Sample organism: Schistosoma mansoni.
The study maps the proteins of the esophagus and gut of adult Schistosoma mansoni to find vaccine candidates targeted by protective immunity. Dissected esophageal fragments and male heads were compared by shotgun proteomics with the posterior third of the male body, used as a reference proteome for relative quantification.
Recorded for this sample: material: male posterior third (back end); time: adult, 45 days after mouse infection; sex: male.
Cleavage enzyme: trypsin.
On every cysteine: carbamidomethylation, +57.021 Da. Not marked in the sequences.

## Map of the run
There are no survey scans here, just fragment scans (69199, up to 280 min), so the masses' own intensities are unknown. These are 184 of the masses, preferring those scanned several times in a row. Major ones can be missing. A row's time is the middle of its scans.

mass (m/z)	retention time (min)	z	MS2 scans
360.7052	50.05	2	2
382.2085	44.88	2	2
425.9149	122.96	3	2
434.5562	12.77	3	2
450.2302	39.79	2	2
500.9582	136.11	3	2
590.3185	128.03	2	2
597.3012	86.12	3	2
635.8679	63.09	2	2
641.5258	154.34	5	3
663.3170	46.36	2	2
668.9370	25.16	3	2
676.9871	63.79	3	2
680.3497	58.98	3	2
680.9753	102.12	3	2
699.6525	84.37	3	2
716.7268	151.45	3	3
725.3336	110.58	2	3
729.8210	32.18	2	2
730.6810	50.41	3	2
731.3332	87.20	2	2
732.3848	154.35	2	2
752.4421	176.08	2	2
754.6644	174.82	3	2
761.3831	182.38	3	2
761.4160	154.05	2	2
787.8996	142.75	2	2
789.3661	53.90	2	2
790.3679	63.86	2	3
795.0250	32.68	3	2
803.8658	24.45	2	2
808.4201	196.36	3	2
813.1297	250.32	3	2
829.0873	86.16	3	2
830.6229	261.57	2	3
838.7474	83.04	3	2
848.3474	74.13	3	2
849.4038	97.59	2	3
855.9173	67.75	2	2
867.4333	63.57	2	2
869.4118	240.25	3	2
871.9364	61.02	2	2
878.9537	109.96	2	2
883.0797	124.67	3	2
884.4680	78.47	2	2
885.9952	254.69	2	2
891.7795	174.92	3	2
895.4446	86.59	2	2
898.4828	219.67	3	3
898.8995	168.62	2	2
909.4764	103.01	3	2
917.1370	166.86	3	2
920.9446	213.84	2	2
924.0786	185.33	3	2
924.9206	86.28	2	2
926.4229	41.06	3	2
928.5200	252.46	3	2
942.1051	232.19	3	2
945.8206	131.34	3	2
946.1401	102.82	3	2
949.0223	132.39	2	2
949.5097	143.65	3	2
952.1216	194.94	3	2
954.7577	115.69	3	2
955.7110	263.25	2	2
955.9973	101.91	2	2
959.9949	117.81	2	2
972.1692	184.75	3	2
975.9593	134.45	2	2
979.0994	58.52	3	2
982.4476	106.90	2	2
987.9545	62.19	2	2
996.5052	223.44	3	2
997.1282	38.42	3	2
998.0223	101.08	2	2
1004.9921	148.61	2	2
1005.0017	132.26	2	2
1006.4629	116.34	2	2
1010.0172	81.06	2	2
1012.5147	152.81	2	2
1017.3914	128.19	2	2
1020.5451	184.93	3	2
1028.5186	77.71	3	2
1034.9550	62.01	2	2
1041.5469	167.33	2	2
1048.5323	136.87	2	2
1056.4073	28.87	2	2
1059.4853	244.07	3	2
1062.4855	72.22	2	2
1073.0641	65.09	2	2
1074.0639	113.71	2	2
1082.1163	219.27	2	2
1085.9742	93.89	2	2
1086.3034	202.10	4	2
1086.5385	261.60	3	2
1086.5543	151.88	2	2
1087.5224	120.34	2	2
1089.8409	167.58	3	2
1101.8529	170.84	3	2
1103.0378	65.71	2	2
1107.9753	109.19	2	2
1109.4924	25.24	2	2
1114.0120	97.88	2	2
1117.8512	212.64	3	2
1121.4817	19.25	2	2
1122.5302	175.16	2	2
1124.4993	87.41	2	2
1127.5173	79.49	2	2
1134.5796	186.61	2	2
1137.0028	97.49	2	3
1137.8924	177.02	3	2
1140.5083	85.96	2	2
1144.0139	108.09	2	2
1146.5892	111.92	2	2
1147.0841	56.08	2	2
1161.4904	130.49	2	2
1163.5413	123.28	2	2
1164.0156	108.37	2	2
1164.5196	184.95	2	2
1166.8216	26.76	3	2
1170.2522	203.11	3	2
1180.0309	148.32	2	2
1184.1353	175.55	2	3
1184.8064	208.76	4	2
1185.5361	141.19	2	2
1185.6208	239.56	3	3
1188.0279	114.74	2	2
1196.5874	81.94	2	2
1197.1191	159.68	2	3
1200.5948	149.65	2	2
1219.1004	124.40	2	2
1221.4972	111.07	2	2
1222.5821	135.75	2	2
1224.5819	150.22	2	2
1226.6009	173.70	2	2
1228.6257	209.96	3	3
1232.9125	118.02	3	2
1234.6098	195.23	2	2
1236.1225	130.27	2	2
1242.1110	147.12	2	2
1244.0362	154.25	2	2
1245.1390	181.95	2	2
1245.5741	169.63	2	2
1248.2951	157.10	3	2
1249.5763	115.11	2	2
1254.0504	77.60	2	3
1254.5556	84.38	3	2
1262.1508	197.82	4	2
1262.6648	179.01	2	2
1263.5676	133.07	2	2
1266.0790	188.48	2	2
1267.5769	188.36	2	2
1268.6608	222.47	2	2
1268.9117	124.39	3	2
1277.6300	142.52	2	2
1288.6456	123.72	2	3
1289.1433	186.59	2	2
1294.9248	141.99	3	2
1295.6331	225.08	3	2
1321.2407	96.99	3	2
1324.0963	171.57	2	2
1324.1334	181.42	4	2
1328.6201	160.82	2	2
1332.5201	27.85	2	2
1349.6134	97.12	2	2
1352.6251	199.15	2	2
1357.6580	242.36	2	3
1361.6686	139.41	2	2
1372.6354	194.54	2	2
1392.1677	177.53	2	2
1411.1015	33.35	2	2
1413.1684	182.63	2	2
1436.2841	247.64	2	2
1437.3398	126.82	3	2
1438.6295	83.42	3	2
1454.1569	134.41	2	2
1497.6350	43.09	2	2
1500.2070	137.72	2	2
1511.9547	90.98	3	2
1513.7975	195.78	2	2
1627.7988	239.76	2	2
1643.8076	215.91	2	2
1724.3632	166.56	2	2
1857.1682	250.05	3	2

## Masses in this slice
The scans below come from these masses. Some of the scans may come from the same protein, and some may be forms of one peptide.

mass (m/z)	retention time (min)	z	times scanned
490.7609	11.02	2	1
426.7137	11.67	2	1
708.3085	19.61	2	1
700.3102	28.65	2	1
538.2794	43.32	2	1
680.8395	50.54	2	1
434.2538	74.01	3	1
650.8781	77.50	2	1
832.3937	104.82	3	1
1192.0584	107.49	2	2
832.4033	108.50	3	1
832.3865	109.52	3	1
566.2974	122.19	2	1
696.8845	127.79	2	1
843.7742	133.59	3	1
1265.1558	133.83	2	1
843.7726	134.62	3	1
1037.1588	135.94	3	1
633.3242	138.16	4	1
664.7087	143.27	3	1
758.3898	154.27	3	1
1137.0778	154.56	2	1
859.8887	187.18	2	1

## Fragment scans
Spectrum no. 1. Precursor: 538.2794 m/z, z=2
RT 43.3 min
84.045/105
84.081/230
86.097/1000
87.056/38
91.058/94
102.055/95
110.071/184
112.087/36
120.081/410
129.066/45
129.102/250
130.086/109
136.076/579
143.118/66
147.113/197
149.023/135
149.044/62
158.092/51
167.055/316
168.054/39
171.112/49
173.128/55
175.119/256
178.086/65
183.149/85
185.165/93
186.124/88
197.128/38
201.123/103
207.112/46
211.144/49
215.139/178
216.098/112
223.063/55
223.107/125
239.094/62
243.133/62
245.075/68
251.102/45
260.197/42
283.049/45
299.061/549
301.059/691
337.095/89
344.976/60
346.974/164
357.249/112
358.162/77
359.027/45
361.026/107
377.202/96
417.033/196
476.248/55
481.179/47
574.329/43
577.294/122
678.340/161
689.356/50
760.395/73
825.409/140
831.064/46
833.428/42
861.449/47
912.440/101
Assignments: 147.11 is y1 +K, 377.20 is y3 +TE, 833.43 is y7, 243.13 is b2 +LE, 358.16 is b3 +D, 129.10 is y1-18, 130.09 is y1-17, 215.14 is a2, 84.05 is Imm-E-18, 84.08 is Imm-K-17, 86.10 is Imm-L/I, 102.06 is Imm-E
Peptide: LEDELVTEK (95%)

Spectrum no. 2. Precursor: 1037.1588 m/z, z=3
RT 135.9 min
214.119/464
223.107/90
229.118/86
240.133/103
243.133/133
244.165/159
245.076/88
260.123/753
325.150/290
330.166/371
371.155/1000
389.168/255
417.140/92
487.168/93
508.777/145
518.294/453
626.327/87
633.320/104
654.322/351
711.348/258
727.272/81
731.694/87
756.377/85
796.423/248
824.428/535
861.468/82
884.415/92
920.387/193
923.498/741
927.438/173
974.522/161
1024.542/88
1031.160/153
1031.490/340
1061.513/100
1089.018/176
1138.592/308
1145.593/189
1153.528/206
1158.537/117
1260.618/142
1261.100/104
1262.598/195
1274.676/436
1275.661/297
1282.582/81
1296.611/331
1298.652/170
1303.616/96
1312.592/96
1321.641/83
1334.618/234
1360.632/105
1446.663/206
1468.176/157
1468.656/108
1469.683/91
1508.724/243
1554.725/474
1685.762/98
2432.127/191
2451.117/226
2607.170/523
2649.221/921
Assignments: 518.29 is y4, 633.32 is y5 +D, 508.78 is y8^2 +NIR, 1145.59 is y9 +E, 1508.72 is y12 +AYE, 1061.51 is y17^2, 2451.12 is y20 +Q[Deamidated]EA, 927.44 is y23^3 +ISE, 330.17 is b3 +SLE, 1468.18 is b25^2, 2649.22 is y22-18, 1446.66 is y24-17^2, 1031.16 is prec-18^3, 1031.49 is prec-17^3
Peptide: SLEISEQ[Deamidated]EAAQREEAYEENIRDLTER (40%); alternatively SLEISEQEAAQREEAYEENIRDLTER with an M+1 precursor (40%)

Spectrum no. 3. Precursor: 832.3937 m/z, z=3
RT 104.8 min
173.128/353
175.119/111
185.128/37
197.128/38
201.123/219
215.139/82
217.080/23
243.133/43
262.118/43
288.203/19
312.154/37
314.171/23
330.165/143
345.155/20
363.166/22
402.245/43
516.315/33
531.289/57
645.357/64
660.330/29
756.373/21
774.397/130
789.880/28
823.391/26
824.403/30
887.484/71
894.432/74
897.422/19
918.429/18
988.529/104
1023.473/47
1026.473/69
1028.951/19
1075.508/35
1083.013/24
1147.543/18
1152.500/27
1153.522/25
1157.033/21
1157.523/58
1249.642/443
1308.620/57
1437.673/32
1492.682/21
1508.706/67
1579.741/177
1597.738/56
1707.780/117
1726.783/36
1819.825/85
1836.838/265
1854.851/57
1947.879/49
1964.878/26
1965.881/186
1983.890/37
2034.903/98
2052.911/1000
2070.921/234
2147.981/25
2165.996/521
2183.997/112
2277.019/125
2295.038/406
Assignments: 175.12 is y1 +R, 288.20 is y2 +I, 402.25 is y3 +N, 531.29 is y4 +E, 660.33 is y5 +E, 823.39 is y6 +Y, 894.43 is y7 +A, 1023.47 is y8 +E, 1152.50 is y9 +E, 1308.62 is y10 +R, 789.88 is y13^2 +AAQ, 1707.78 is y14 +E, 918.43 is y15^2 +Q, 1964.88 is y16 +E, 1026.47 is y17^2 +S, 1083.01 is y18^2 +I, 1147.54 is y19^2 +E, 201.12 is b2 +SL, 330.17 is b3 +E, 1947.88 is y16-17, 2034.90 is y17-17, 2147.98 is y18-17, 2277.02 is y19-17, 312.15 is b3-18, 173.13 is a2, 1965.88 is y16 isotope
Peptide: SLEISEQEAAQREEAYEENIR with an M+1 precursor (90%)

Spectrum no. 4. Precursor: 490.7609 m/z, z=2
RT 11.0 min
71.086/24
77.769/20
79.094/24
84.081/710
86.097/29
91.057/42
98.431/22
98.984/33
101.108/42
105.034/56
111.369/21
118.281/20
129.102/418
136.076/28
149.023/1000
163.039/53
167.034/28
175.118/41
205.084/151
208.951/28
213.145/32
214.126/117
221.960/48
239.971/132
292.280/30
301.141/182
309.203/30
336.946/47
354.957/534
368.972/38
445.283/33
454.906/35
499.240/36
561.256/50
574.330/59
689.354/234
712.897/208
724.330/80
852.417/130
Assignments: 445.28 is y4, 574.33 is y5 +E, 689.35 is y6 +D, 852.42 is y7 +Y, 129.10 is y1-18, 101.11 is a1, 84.08 is Imm-K-17, 136.08 is Imm-Y
Peptide: KYDEAARK (90%)

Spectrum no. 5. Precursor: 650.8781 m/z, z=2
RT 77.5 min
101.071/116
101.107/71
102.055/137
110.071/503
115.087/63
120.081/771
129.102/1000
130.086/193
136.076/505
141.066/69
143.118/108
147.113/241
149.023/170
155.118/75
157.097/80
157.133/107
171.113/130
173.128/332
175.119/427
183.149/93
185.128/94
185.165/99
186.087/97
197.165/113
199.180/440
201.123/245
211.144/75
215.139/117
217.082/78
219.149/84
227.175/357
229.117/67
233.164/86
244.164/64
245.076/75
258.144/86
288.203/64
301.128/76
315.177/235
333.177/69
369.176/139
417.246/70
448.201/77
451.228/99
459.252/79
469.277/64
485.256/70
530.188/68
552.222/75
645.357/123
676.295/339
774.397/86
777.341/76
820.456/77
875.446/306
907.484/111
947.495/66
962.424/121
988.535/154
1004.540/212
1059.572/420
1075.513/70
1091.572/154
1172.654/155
Assignments: 175.12 is y1 +R, 417.25 is y3 +LE, 645.36 is y5 +VE, 774.40 is y6 +E, 875.45 is y7 +T, 988.54 is y8 +I, 1059.57 is y9 +A, 1172.65 is y10 +L, 101.11 is a1, 102.06 is Imm-E
Peptide: KLAITEVELER (99%)

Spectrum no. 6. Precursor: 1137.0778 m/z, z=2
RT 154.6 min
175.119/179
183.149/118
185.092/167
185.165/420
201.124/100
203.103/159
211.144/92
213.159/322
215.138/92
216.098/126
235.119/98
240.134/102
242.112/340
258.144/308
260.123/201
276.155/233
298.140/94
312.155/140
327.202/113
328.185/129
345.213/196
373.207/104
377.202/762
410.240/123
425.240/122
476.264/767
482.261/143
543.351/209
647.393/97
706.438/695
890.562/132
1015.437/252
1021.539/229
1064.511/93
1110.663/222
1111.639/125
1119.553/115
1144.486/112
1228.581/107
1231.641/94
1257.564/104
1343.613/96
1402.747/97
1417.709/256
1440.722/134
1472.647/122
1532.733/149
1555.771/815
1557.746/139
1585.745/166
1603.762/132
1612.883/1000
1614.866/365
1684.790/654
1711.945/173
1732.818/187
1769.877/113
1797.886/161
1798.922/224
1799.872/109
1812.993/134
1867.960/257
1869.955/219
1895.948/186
Compared with scan 1, the neutral mass is about 1197.60 Da heavier. Recurring here: scan 1's y3. Shifted by that mass: scan 1's b2 to 1440.72 (b13 here), b3 to 1555.77 (b14 here).
Assignments: 276.16 is y2 +EK, 377.20 is y3 +T, 476.26 is y4 +V, 1231.64 is y10, 1417.71 is y12 +AD, 1532.73 is y13 +D, 1603.76 is y14 +A, 1732.82 is y15 +Q[Deamidated], 213.16 is b2 +LV, 327.20 is b3 +N, 1440.72 is b13, 1555.77 is b14 +D, 1684.79 is b15 +E, 1797.89 is b16 +L, 258.14 is y2-18, 1585.75 is y14-18, 410.24 is b4-18, 185.17 is a2, 1769.88 is a16, 201.12 is int VT, 215.14 is int TL, 216.10 is int NT
Peptide: LVNTLQ[Deamidated]ADADRLEDELVTEK (98%)

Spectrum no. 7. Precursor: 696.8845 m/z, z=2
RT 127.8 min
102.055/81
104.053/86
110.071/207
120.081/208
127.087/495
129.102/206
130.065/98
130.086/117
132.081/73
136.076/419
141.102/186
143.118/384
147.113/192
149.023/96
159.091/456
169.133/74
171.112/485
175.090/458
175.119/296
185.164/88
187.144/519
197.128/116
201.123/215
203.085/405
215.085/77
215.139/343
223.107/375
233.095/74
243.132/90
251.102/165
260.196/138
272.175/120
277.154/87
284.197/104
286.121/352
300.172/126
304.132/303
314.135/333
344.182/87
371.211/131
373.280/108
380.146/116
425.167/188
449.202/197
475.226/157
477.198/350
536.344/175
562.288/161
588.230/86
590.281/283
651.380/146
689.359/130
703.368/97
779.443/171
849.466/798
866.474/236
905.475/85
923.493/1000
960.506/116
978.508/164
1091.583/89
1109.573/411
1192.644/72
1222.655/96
Assignments: 175.12 is y1 +R, 651.38 is y5, 779.44 is y7 +GA, 866.47 is y8 +S, 923.49 is y9 +G, 1109.57 is y10 +W, 1222.66 is y11 +L, 171.11 is b2 +AV, 284.20 is b3 +L, 905.48 is y9-18, 143.12 is a2, 136.08 is Imm-Y, 159.09 is Imm-W
Peptide: AVLWGSGAYIISR (99%)
Probably co-isolated: AMTLEPTDYLLK (2+, m/z 697.86): 147.11 is y1, 203.09 is b2, 260.20 is y2, 304.13 is b3, 373.28 is y3, 536.34 is y4, 849.47 is y7, 978.51 is y8, 1192.64 is y10

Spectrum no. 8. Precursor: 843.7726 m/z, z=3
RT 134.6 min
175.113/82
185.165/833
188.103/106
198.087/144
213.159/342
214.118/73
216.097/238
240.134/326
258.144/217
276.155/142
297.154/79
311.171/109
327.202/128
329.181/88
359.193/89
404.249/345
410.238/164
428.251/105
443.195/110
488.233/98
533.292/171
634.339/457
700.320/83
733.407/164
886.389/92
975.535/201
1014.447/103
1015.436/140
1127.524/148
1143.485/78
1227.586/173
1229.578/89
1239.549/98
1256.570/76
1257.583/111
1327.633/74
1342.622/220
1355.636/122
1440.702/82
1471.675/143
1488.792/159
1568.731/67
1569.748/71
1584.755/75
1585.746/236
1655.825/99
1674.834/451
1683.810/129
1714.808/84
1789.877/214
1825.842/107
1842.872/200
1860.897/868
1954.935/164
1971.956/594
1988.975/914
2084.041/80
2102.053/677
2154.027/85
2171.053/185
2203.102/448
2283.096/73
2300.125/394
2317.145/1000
Relative to scan 6, this peptide measures about 256.15 Da heavier. Recurring here: scan 6's b2, b3 and y2. Shifted by that mass: scan 6's y15 to 1988.98 (y17 here).
Assignments: 276.16 is y2 +EK, 404.25 is y3 +K, 533.29 is y4 +E, 634.34 is y5 +T, 733.41 is y6 +V, 975.54 is y8 +EL, 1488.79 is y12, 1789.88 is y15 +DAD, 1988.98 is y17 +QA, 2102.05 is y18 +L, 2203.10 is y19 +T, 2317.15 is y20 +N, 213.16 is b2 +LV, 327.20 is b3 +N, 428.25 is b4 +T, 1683.81 is b15, 258.14 is y2-18, 1971.96 is y17-17, 2084.04 is y18-18, 2300.13 is y20-17, 410.24 is b4-18, 185.17 is a2, 1655.83 is a15, 188.10 is int NT-28, 198.09 is int NT-18, 214.12 is int VN, 216.10 is int NT, 311.17 is int NTL-18, 329.18 is int NTL, 359.19 is int TEK, 488.23 is int TEKE
Peptide: LVNTLQADADRLEDELVTEKEK (99%)

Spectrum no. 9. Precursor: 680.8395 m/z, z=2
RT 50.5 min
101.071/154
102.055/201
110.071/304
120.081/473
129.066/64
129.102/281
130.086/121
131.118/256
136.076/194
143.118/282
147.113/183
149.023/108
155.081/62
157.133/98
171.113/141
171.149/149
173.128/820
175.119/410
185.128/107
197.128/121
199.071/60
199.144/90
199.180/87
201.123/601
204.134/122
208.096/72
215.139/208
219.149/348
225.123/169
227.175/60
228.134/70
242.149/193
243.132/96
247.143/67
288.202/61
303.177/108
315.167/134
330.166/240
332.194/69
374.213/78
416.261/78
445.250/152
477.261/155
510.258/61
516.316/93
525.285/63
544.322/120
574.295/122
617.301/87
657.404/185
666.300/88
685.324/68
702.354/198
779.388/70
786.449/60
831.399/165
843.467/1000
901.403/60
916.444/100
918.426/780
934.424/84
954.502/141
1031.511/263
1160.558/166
Assignments: 175.12 is y1 +R, 303.18 is y2 +Q, 374.21 is y3 +A, 445.25 is y4 +A, 574.30 is y5 +E, 702.35 is y6 +Q, 831.40 is y7 +E, 918.43 is y8 +S, 1031.51 is y9 +I, 1160.56 is y10 +E, 201.12 is b2 +SL, 330.17 is b3 +E, 685.32 is y6-17, 901.40 is y8-17, 173.13 is a2, 101.07 is Imm-Q, 102.06 is Imm-E
Peptide: SLEISEQEAAQR (99%)

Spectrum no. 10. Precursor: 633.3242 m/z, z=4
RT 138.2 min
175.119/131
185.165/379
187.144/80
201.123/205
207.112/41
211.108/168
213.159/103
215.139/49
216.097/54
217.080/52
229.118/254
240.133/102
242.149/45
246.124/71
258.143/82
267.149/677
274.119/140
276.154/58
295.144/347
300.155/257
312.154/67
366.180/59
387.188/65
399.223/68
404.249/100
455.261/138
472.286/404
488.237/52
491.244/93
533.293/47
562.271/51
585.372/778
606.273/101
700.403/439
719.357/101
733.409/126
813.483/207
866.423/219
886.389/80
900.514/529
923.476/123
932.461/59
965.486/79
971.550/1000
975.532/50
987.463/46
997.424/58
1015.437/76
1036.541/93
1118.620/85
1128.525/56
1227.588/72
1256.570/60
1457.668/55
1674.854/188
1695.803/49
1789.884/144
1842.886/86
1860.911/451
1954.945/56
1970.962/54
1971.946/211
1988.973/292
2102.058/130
Assignments: 276.15 is y2 +EK, 404.25 is y3 +K, 533.29 is y4 +E, 267.15 is y4^2, 733.41 is y6 +VT, 975.53 is y8 +EL, 1674.85 is y14, 1789.88 is y15 +D, 1860.91 is y16 +A, 1988.97 is y17 +Q, 2102.06 is y18 +L, 213.16 is b2 +LV, 258.14 is y2-18, 1842.89 is y16-18, 1970.96 is y17-18, 1971.95 is y17-17, 185.17 is a2, 387.19 is int EKE, 488.24 is int TEKE
Peptide: LVN[Deamidated]TLQADADRLEDELVTEKEK (35%)

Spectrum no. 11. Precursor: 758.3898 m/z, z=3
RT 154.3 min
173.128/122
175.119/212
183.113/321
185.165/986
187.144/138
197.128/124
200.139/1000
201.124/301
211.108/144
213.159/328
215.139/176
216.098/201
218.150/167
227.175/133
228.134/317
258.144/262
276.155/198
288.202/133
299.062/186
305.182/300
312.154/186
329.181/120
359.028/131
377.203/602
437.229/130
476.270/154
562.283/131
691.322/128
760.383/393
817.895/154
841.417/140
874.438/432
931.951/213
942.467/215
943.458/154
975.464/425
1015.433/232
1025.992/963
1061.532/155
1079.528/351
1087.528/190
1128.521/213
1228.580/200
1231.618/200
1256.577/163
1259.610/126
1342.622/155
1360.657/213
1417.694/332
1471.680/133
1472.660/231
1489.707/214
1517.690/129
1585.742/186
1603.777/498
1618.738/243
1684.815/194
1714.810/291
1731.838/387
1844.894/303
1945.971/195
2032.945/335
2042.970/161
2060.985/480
The same neutral mass as scan 6, in a different charge state and at about the same time. A modification may sit on another residue here, which would move the fragments between the two sites. Recurring here: that scan's b2, b15, y2, y3, y4 and y14.
Assignments: 276.16 is y2 +EK, 377.20 is y3 +T, 476.27 is y4 +V, 1603.78 is y14, 1731.84 is y15 +Q, 1945.97 is y17 +TL, 2060.99 is y18 +N[Deamidated], 213.16 is b2 +LV, 1684.82 is b15, 258.14 is y2-18, 1714.81 is y15-17, 2042.97 is y18-18, 185.17 is a2
Peptide: LVN[Deamidated]TLQADADRLEDELVTEK (70%); alternatively LVNTLQADADRLEDELVTEK with an M+1 precursor (25%)

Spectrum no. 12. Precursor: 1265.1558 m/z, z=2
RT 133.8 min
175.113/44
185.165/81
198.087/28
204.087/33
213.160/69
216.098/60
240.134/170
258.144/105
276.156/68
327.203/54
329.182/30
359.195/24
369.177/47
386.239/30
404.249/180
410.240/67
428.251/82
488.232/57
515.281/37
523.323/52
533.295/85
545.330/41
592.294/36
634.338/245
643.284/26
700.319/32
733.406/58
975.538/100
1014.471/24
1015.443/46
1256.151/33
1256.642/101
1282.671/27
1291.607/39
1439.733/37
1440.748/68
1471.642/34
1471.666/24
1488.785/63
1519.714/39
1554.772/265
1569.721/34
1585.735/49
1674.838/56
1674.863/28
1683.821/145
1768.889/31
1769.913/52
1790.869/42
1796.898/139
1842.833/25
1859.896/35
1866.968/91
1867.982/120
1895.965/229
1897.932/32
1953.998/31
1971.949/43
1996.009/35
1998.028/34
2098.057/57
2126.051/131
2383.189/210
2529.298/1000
Same neutral mass as scan 8, in a different charge state. Recurring here: scan 8's b15, y2, y3, y4, y5, y6, y8 and y12.
Assignments: 276.16 is y2 +EK, 404.25 is y3 +K, 533.30 is y4 +E, 634.34 is y5 +T, 733.41 is y6 +V, 975.54 is y8 +EL, 1488.79 is y12, 1674.86 is y14 +AD, 213.16 is b2 +LV, 327.20 is b3 +N, 428.25 is b4 +T, 1439.73 is b13, 1554.77 is b14 +D, 1683.82 is b15 +E, 1796.90 is b16 +L, 1895.97 is b17 +V, 2126.05 is b19 +TE, 2383.19 is b21 +KE, 258.14 is y2-18, 386.24 is y3-18, 515.28 is y4-18, 1971.95 is y17-17, 410.24 is b4-18, 523.32 is b5-18, 185.17 is a2, 1867.98 is a17, 2098.06 is a19, 1256.15 is prec-18^2, 1256.64 is prec-17^2, 2529.30 is prec, 198.09 is int NT-18, 216.10 is int NT, 329.18 is int NTL, 359.20 is int TEK, 488.23 is int TEKE
Peptide: LVNTLQADADRLEDELVTEKEK (99%)

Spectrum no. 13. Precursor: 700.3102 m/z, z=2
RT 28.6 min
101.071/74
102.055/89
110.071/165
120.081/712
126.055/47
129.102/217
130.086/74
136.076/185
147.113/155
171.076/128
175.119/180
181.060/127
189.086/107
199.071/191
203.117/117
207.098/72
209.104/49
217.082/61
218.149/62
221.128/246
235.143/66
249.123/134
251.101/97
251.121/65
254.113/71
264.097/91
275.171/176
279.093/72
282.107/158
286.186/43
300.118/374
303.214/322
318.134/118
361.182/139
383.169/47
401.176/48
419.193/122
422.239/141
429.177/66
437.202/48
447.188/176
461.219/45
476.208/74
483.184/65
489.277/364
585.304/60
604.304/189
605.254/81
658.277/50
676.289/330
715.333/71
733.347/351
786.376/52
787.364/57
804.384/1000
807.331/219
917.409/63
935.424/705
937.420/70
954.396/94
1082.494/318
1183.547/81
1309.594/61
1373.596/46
Assignments: 147.11 is y1 +K, 303.21 is y2 +R, 489.28 is y4 +AD, 604.30 is y5 +D, 733.35 is y6 +E, 804.38 is y7 +A, 935.42 is y8 +M, 1082.49 is y9 +F, 1183.55 is y10 +T, 217.08 is b2 +ES, 129.10 is y1-18, 130.09 is y1-17, 286.19 is y2-17, 715.33 is y6-18, 786.38 is y7-18, 787.36 is y7-17, 917.41 is y8-18, 199.07 is b2-18, 300.12 is b3-18, 447.19 is b4-18, 102.06 is a1, 189.09 is a2, 221.13 is int TF-28, 249.12 is int TF, 120.08 is Imm-F
Peptide: ESTFMAEDADRK (99%)

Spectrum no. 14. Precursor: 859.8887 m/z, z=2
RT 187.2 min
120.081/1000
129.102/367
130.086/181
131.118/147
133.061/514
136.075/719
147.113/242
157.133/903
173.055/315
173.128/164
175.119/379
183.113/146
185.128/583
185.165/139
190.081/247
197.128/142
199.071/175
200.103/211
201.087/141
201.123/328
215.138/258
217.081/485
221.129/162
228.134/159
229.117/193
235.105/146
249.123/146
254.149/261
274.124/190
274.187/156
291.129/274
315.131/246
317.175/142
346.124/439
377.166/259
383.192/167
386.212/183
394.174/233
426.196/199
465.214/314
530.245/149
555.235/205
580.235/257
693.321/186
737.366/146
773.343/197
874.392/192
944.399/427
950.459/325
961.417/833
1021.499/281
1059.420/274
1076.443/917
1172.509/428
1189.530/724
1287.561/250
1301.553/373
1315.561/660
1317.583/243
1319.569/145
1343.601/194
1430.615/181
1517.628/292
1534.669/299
Assignments: 133.06 is y1 +N, 190.08 is y2 +G, 291.13 is y3 +T, 555.24 is y5 +E[Cation:Na]L, 773.34 is y7 +FA, 874.39 is y8 +T, 961.42 is y9 +S, 1076.44 is y10 +D, 1189.53 is y11 +L, 1534.67 is y14 +SEE, 185.13 is b2 +AL, 530.25 is b5 +SEE, 1315.56 is b12, 173.06 is y2-17, 944.40 is y9-17, 1059.42 is y10-17, 1172.51 is y11-17, 1301.55 is y12-17, 1517.63 is y14-17, 254.15 is b3-18, 383.19 is b4-18, 157.13 is a2, 1287.56 is a12, 173.13 is int LS-28, 183.11 is int LS-18, 197.13 is int LT-18, 199.07 is int SE-18, 201.12 is int LS, 215.14 is int LT, 217.08 is int SE, 221.13 is int TF-28, 229.12 is int LD, 249.12 is int TF, 346.12 is int SEE, 120.08 is Imm-F
Peptide: ALSEELDSTFAELTGN with a sodium ion in place of a proton (+21.982 Da) (unlocalised) (90%)

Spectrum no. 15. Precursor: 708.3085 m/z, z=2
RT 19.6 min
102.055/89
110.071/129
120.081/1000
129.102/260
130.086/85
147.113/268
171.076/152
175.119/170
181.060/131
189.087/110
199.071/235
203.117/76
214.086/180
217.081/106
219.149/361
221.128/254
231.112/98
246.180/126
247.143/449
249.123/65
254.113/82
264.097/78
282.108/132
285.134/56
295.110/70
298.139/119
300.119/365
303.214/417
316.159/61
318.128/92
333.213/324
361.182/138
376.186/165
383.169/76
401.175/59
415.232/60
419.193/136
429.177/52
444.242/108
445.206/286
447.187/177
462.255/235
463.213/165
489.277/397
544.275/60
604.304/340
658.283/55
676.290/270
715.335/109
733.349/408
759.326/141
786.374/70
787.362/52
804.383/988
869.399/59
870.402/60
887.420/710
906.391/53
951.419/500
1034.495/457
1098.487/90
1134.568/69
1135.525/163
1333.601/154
Against scan 13, this peptide measures about 16.00 Da heavier. Shared peaks include that scan's b2, y1, y2, y4, y5, y6 and y7. Moved by the same mass: that scan's y8 to 951.42, y9 to 1098.49.
Assignments: 147.11 is y1 +K, 303.21 is y2 +R, 489.28 is y4 +AD, 604.30 is y5 +D, 733.35 is y6 +E, 804.38 is y7 +A, 951.42 is y8 +M[Oxidation], 1098.49 is y9 +F, 217.08 is b2 +ES, 318.13 is b3 +T, 129.10 is y1-18, 130.09 is y1-17, 715.34 is y6-18, 786.37 is y7-18, 787.36 is y7-17, 887.42 is y8-64, 1034.50 is y9-64, 199.07 is b2-18, 300.12 is b3-18, 447.19 is b4-18, 102.06 is a1, 189.09 is a2, 221.13 is int TF-28, 231.11 is int TF-18, 249.12 is int TF, 295.11 is int FM[Oxidation], 120.08 is Imm-F
Peptide: ESTFM[Oxidation]AEDADRK (99%)

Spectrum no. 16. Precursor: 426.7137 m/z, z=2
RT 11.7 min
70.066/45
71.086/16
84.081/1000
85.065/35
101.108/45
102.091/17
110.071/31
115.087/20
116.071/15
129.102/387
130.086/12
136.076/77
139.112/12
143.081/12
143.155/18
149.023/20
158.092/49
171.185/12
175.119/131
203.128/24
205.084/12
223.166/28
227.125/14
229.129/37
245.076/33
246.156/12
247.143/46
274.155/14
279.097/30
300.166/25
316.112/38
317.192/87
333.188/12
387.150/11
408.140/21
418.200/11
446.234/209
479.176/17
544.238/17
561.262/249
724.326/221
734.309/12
Relative to scan 4, the neutral mass is about 128.09 Da lighter. Moved by the same mass: that scan's y4 to 317.19 (y3 here), y5 to 446.23 (y4 here), y6 to 561.26 (y5 here), y7 to 724.33 (y6 here).
Assignments: 175.12 is y1 +R, 246.16 is y2 +A, 317.19 is y3 +A, 446.23 is y4 +E, 561.26 is y5 +D, 724.33 is y6 +Y, 158.09 is y1-17, 229.13 is y2-17, 300.17 is y3-17, 544.24 is y5-17, 274.16 is b2-18, 101.11 is a1, 418.20 is prec-17^2, 316.11 is int DEA, 387.15 is int DEAA, 408.14 is int YDE, 479.18 is int YDEA, 84.08 is Imm-K-17, 136.08 is Imm-Y
Peptide: KYDEAAR (99%)

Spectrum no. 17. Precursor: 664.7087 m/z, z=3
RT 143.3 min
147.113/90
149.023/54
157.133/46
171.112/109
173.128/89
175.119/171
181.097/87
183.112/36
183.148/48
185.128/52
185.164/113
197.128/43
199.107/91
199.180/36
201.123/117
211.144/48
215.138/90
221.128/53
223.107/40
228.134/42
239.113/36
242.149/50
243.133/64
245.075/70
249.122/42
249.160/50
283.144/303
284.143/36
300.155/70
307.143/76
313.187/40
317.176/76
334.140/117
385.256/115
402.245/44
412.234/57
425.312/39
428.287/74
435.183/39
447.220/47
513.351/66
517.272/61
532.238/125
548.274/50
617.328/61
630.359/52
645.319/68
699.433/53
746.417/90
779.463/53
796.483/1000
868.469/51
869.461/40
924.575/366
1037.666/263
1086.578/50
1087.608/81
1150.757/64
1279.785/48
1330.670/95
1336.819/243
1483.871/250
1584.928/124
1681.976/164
Assignments: 175.12 is y1 +R, 385.26 is y3 +PL, 513.35 is y4 +K, 699.43 is y5 +W, 796.48 is y6 +P, 924.58 is y7 +K, 1037.67 is y8 +I, 1150.76 is y9 +I, 1279.79 is y10 +E, 1336.82 is y11 +G, 1483.87 is y12 +F, 1584.93 is y13 +T, 1681.98 is y14 +P, 779.46 is y6-17, 283.14 is a2, 171.11 is int PT-28, 181.10 is int PT-18, 183.15 is int PL-28, 199.11 is int PT, 211.14 is int PL, 215.14 is int EI-28, 221.13 is int TF-28, 243.13 is int EI, 249.12 is int TF, 300.16 is int GEI, 334.14 is int FGE, 412.23 is int KPW, 532.24 is int PTFGE
Peptide: FYPTFGEIIKPWKPLR (99%)

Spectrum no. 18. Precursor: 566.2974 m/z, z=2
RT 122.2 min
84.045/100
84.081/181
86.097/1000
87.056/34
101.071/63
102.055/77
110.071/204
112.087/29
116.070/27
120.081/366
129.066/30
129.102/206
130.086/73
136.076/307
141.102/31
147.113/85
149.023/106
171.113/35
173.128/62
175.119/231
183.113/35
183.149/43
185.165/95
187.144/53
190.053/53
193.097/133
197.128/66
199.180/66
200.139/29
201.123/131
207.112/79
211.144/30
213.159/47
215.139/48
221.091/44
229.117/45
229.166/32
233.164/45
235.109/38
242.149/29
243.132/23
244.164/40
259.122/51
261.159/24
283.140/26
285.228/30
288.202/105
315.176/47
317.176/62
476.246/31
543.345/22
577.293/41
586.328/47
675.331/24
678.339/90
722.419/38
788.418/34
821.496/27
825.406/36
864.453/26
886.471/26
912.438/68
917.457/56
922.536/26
Assignments: 175.12 is y1 +R, 288.20 is y2 +L, 675.33 is y5 +EEE, 788.42 is y6 +L, 917.46 is y7 +E, 215.14 is b2 +IT, 197.13 is b2-18, 187.14 is a2, 84.05 is Imm-E-18, 86.10 is Imm-L/I, 102.06 is Imm-E, 112.09 is Imm-R-17
Peptide: ITELEEELR (99%)

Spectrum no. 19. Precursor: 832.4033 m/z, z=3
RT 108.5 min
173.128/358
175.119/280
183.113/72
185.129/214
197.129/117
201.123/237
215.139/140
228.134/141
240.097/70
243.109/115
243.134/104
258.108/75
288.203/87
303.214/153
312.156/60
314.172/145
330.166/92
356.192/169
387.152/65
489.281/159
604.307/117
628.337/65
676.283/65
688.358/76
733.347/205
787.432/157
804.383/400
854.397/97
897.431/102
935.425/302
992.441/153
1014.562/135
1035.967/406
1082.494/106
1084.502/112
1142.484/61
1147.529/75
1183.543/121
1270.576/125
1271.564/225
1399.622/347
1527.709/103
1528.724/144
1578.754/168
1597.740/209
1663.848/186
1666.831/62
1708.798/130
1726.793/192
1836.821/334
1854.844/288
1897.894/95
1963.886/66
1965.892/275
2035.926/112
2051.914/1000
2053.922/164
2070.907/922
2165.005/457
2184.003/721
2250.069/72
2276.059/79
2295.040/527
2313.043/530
Compared with scan 13, the neutral mass is about 1095.58 Da heavier. Recurring here: that scan's y2, y4, y5, y6, y7, y8, y9 and y10.
Assignments: 303.21 is y2 +RK, 489.28 is y4 +AD, 604.31 is y5 +D, 733.35 is y6 +E, 804.38 is y7 +A, 935.43 is y8 +M, 1082.49 is y9 +F, 1183.54 is y10 +T, 1270.58 is y11 +S, 1399.62 is y12 +E, 1527.71 is y13 +K, 1897.89 is y16 +EQL, 228.13 is b2 +IN, 356.19 is b3 +Q, 2250.07 is y19-18, 1528.72 is y13 isotope
Peptide: INQLEEQLKESTFMAEDADRK (99%)

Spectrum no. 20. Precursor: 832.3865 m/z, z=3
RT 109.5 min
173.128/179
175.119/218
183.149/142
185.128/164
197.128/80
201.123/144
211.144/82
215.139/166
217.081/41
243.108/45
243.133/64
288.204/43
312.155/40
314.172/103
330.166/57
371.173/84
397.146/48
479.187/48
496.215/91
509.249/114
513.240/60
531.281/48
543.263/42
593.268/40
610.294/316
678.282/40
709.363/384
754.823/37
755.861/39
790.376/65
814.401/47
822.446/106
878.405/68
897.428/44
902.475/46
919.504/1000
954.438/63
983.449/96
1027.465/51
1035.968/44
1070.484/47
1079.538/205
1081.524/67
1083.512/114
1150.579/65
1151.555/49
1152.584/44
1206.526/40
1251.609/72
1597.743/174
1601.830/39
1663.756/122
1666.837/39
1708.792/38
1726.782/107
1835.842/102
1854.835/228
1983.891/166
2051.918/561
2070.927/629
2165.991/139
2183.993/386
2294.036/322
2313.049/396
Relative to scan 9, this peptide measures about 1134.47 Da heavier. The peaks in common include that scan's b2, b3 and y1. Shifted by that mass: scan 9's y5 to 1708.79 (y14 here), y9 to 2165.99 (y18 here).
Assignments: 175.12 is y1 +R, 288.20 is y2 +I, 531.28 is y4 +EN, 790.38 is y13^2, 1708.79 is y14 +E, 983.45 is y16^2 +EQ, 2165.99 is y18 +IS, 1083.51 is y18^2, 201.12 is b2 +SL, 330.17 is b3 +E, 1835.84 is b16, 312.16 is b3-18, 173.13 is a2
Peptide: SLEISEQEAAQ[Deamidated]REEAYEENIR (50%); alternatively SLEISEQEAAQREEAYEEN[Deamidated]IR (20%)

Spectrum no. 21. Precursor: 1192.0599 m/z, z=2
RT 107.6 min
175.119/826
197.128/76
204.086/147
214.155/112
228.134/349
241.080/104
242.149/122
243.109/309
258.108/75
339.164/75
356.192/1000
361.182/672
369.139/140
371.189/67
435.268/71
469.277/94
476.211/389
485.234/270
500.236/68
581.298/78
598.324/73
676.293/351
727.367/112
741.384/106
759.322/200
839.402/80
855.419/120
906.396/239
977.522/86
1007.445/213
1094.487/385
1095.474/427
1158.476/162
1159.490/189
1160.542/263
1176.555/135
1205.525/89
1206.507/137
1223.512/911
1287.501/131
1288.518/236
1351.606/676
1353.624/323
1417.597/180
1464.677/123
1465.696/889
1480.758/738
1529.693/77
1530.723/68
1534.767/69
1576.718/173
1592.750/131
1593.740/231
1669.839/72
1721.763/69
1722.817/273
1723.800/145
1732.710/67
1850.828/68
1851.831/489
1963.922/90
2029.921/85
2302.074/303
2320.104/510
Relative to scan 19, the neutral mass is about 112.08 Da lighter. The peaks in common include that scan's b2 and b3. Moved by the same mass: that scan's y11 to 1158.48 (y10 here).
Assignments: 175.12 is y1 +R, 361.18 is y3 +AD, 476.21 is y4 +D, 676.29 is y6 +AE, 1158.48 is y10, 1287.50 is y11 +E, 228.13 is b2 +IN, 356.19 is b3 +Q, 469.28 is b4 +L, 598.32 is b5 +E, 727.37 is b6 +E, 855.42 is b7 +Q, 759.32 is y7-64, 906.40 is y8-64, 1007.45 is y9-64, 1223.51 is y11-64, 1351.61 is y12-64, 1592.75 is y14-64, 1850.83 is y16-64, 1963.92 is y17-64, 339.16 is b3-17, 581.30 is b5-17, 485.23 is int NQLE, 500.24 is int QLEE, 1593.74 is y14-64 isotope
Peptide: INQLEEQLKESTFM[Oxidation]AEDADR (99%)

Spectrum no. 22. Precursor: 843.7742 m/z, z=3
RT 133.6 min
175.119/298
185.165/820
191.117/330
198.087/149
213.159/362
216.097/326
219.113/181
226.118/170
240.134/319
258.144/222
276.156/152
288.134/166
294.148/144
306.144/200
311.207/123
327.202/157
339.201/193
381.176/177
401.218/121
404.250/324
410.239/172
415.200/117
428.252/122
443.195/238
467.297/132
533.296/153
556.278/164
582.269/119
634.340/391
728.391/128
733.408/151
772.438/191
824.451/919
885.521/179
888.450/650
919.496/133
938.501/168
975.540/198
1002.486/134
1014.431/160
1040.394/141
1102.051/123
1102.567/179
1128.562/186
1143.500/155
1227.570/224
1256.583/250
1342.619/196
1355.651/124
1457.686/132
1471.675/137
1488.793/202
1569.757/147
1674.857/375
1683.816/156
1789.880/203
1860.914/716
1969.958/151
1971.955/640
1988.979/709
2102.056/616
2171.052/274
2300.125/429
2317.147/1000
The same neutral mass as scan 12, in a different charge state and at about the same time. Shared peaks include scan 12's y2, y3, y4, y5, y6, y8, y12 and y14.
Assignments: 276.16 is y2 +EK, 404.25 is y3 +K, 533.30 is y4 +E, 634.34 is y5 +T, 733.41 is y6 +V, 975.54 is y8 +EL, 1488.79 is y12, 1674.86 is y14 +AD, 1789.88 is y15 +D, 1860.91 is y16 +A, 1988.98 is y17 +Q, 2102.06 is y18 +L, 1102.05 is y19^2 +T, 2317.15 is y20 +N, 213.16 is b2 +LV, 327.20 is b3 +N, 428.25 is b4 +T, 1683.82 is b15, 258.14 is y2-18, 1971.96 is y17-17, 2300.13 is y20-17, 410.24 is b4-18, 185.17 is a2, 198.09 is int NT-18, 216.10 is int NT
Peptide: LVNTLQADADRLEDELVTEKEK (99%)

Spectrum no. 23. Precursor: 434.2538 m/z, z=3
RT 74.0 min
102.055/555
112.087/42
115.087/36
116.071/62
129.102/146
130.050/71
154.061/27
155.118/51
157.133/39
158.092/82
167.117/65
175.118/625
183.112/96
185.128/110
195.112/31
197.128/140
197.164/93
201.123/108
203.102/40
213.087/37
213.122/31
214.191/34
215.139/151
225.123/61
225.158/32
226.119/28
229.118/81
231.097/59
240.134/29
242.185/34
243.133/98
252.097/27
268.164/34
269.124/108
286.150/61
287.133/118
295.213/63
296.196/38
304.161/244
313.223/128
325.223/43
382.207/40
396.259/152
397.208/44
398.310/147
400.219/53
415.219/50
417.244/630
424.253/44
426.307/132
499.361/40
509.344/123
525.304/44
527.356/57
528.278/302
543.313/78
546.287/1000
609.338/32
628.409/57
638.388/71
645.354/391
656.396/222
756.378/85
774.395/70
Same neutral mass as scan 5, at another charge, but 3 min earlier. Recurring here: that scan's y1, y3, y5 and y6.
Assignments: 175.12 is y1 +R, 304.16 is y2 +E, 417.24 is y3 +L, 546.29 is y4 +E, 645.35 is y5 +V, 774.40 is y6 +E, 242.19 is b2 +KL, 313.22 is b3 +A, 426.31 is b4 +I, 527.36 is b5 +T, 656.40 is b6 +E, 158.09 is y1-17, 286.15 is y2-18, 287.13 is y2-17, 400.22 is y3-17, 528.28 is y4-18, 225.16 is b2-17, 295.21 is b3-18, 296.20 is b3-17, 509.34 is b5-18, 638.39 is b6-18, 214.19 is a2, 398.31 is a4, 499.36 is a5, 157.13 is int LA-28, 185.13 is int LA, 197.13 is int IT-18, 201.12 is int EV-28, 203.10 is int TE-28, 213.09 is int TE-18, 215.14 is int IT, 225.12 is int EL-18, 229.12 is int EV, 231.10 is int TE, 243.13 is int EL, 415.22 is int AITE, 102.06 is Imm-E, 112.09 is Imm-R-17
Peptide: KLAITEVELER (99%)

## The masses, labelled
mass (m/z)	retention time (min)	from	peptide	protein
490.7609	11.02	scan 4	KYDEAARK	Tropomyosin-2 (P42638)
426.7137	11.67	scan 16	KYDEAAR	Tropomyosin-2 (P42638)
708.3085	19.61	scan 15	ESTFM[Oxidation]AEDADRK	Tropomyosin-2 (P42638)
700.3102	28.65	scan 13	ESTFMAEDADRK	Tropomyosin-2 (P42638)
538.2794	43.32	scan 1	LEDELVTEK	Tropomyosin-2 (P42638)
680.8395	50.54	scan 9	SLEISEQEAAQR	Tropomyosin-2 (P42638)
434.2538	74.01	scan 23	KLAITEVELER	Tropomyosin-2 (P42638)
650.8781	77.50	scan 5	KLAITEVELER	Tropomyosin-2 (P42638)
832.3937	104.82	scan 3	SLEISEQEAAQREEAYEENIR with an M+1 precursor	Tropomyosin-2 (P42638)
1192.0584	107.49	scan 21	INQLEEQLKESTFM[Oxidation]AEDADR	Tropomyosin-2 (P42638)
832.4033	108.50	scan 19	INQLEEQLKESTFMAEDADRK	Tropomyosin-2 (P42638)
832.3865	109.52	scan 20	SLEISEQEAAQ[Deamidated]REEAYEENIR (uncertain)	Tropomyosin-2 (P42638), if the peptide is right
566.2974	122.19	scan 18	ITELEEELR	Tropomyosin-2 (P42638)
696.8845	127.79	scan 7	AVLWGSGAYIISR	ATP synthase subunit epsilon, mitochondrial (A0A5K4F970)
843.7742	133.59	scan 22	LVNTLQADADRLEDELVTEKEK	Tropomyosin-2 (P42638)
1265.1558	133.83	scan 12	LVNTLQADADRLEDELVTEKEK	Tropomyosin-2 (P42638)
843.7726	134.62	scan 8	LVNTLQADADRLEDELVTEKEK	Tropomyosin-2 (P42638)
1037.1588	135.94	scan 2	SLEISEQ[Deamidated]EAAQREEAYEENIRDLTER (only a guess)	Tropomyosin-2 (P42638), if the peptide is right
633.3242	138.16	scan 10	LVN[Deamidated]TLQADADRLEDELVTEKEK (only a guess)	Tropomyosin-2 (P42638), if the peptide is right
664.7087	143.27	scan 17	FYPTFGEIIKPWKPLR	ATP synthase subunit epsilon, mitochondrial (A0A5K4F970)
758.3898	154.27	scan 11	LVN[Deamidated]TLQADADRLEDELVTEK (uncertain)	Tropomyosin-2 (P42638)
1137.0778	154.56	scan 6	LVNTLQ[Deamidated]ADADRLEDELVTEK	Tropomyosin-2 (P42638)
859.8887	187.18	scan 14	ALSEELDSTFAELTGN plus a sodium ion in place of a proton (+21.982 Da), site not determined	Tropomyosin-2 (P42638)

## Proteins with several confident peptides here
- Scans 1, 3, 4, 5, 6, 8, 9, 11, 12, 13, 14, 15, 16, 18, 19, 21, 22 and 23: 13 peptides of Tropomyosin-2 (P42638). These scans cover residues 141-178, 190-198, 206-226, 245-266 and 269-284 of its 284 residues. Scans 2, 10 and 20 may belong here too.
- Scans 7 and 17: 2 peptides of ATP synthase subunit epsilon, mitochondrial (A0A5K4F970). These scans cover residues 32-44 and 76-91 of its 91 residues.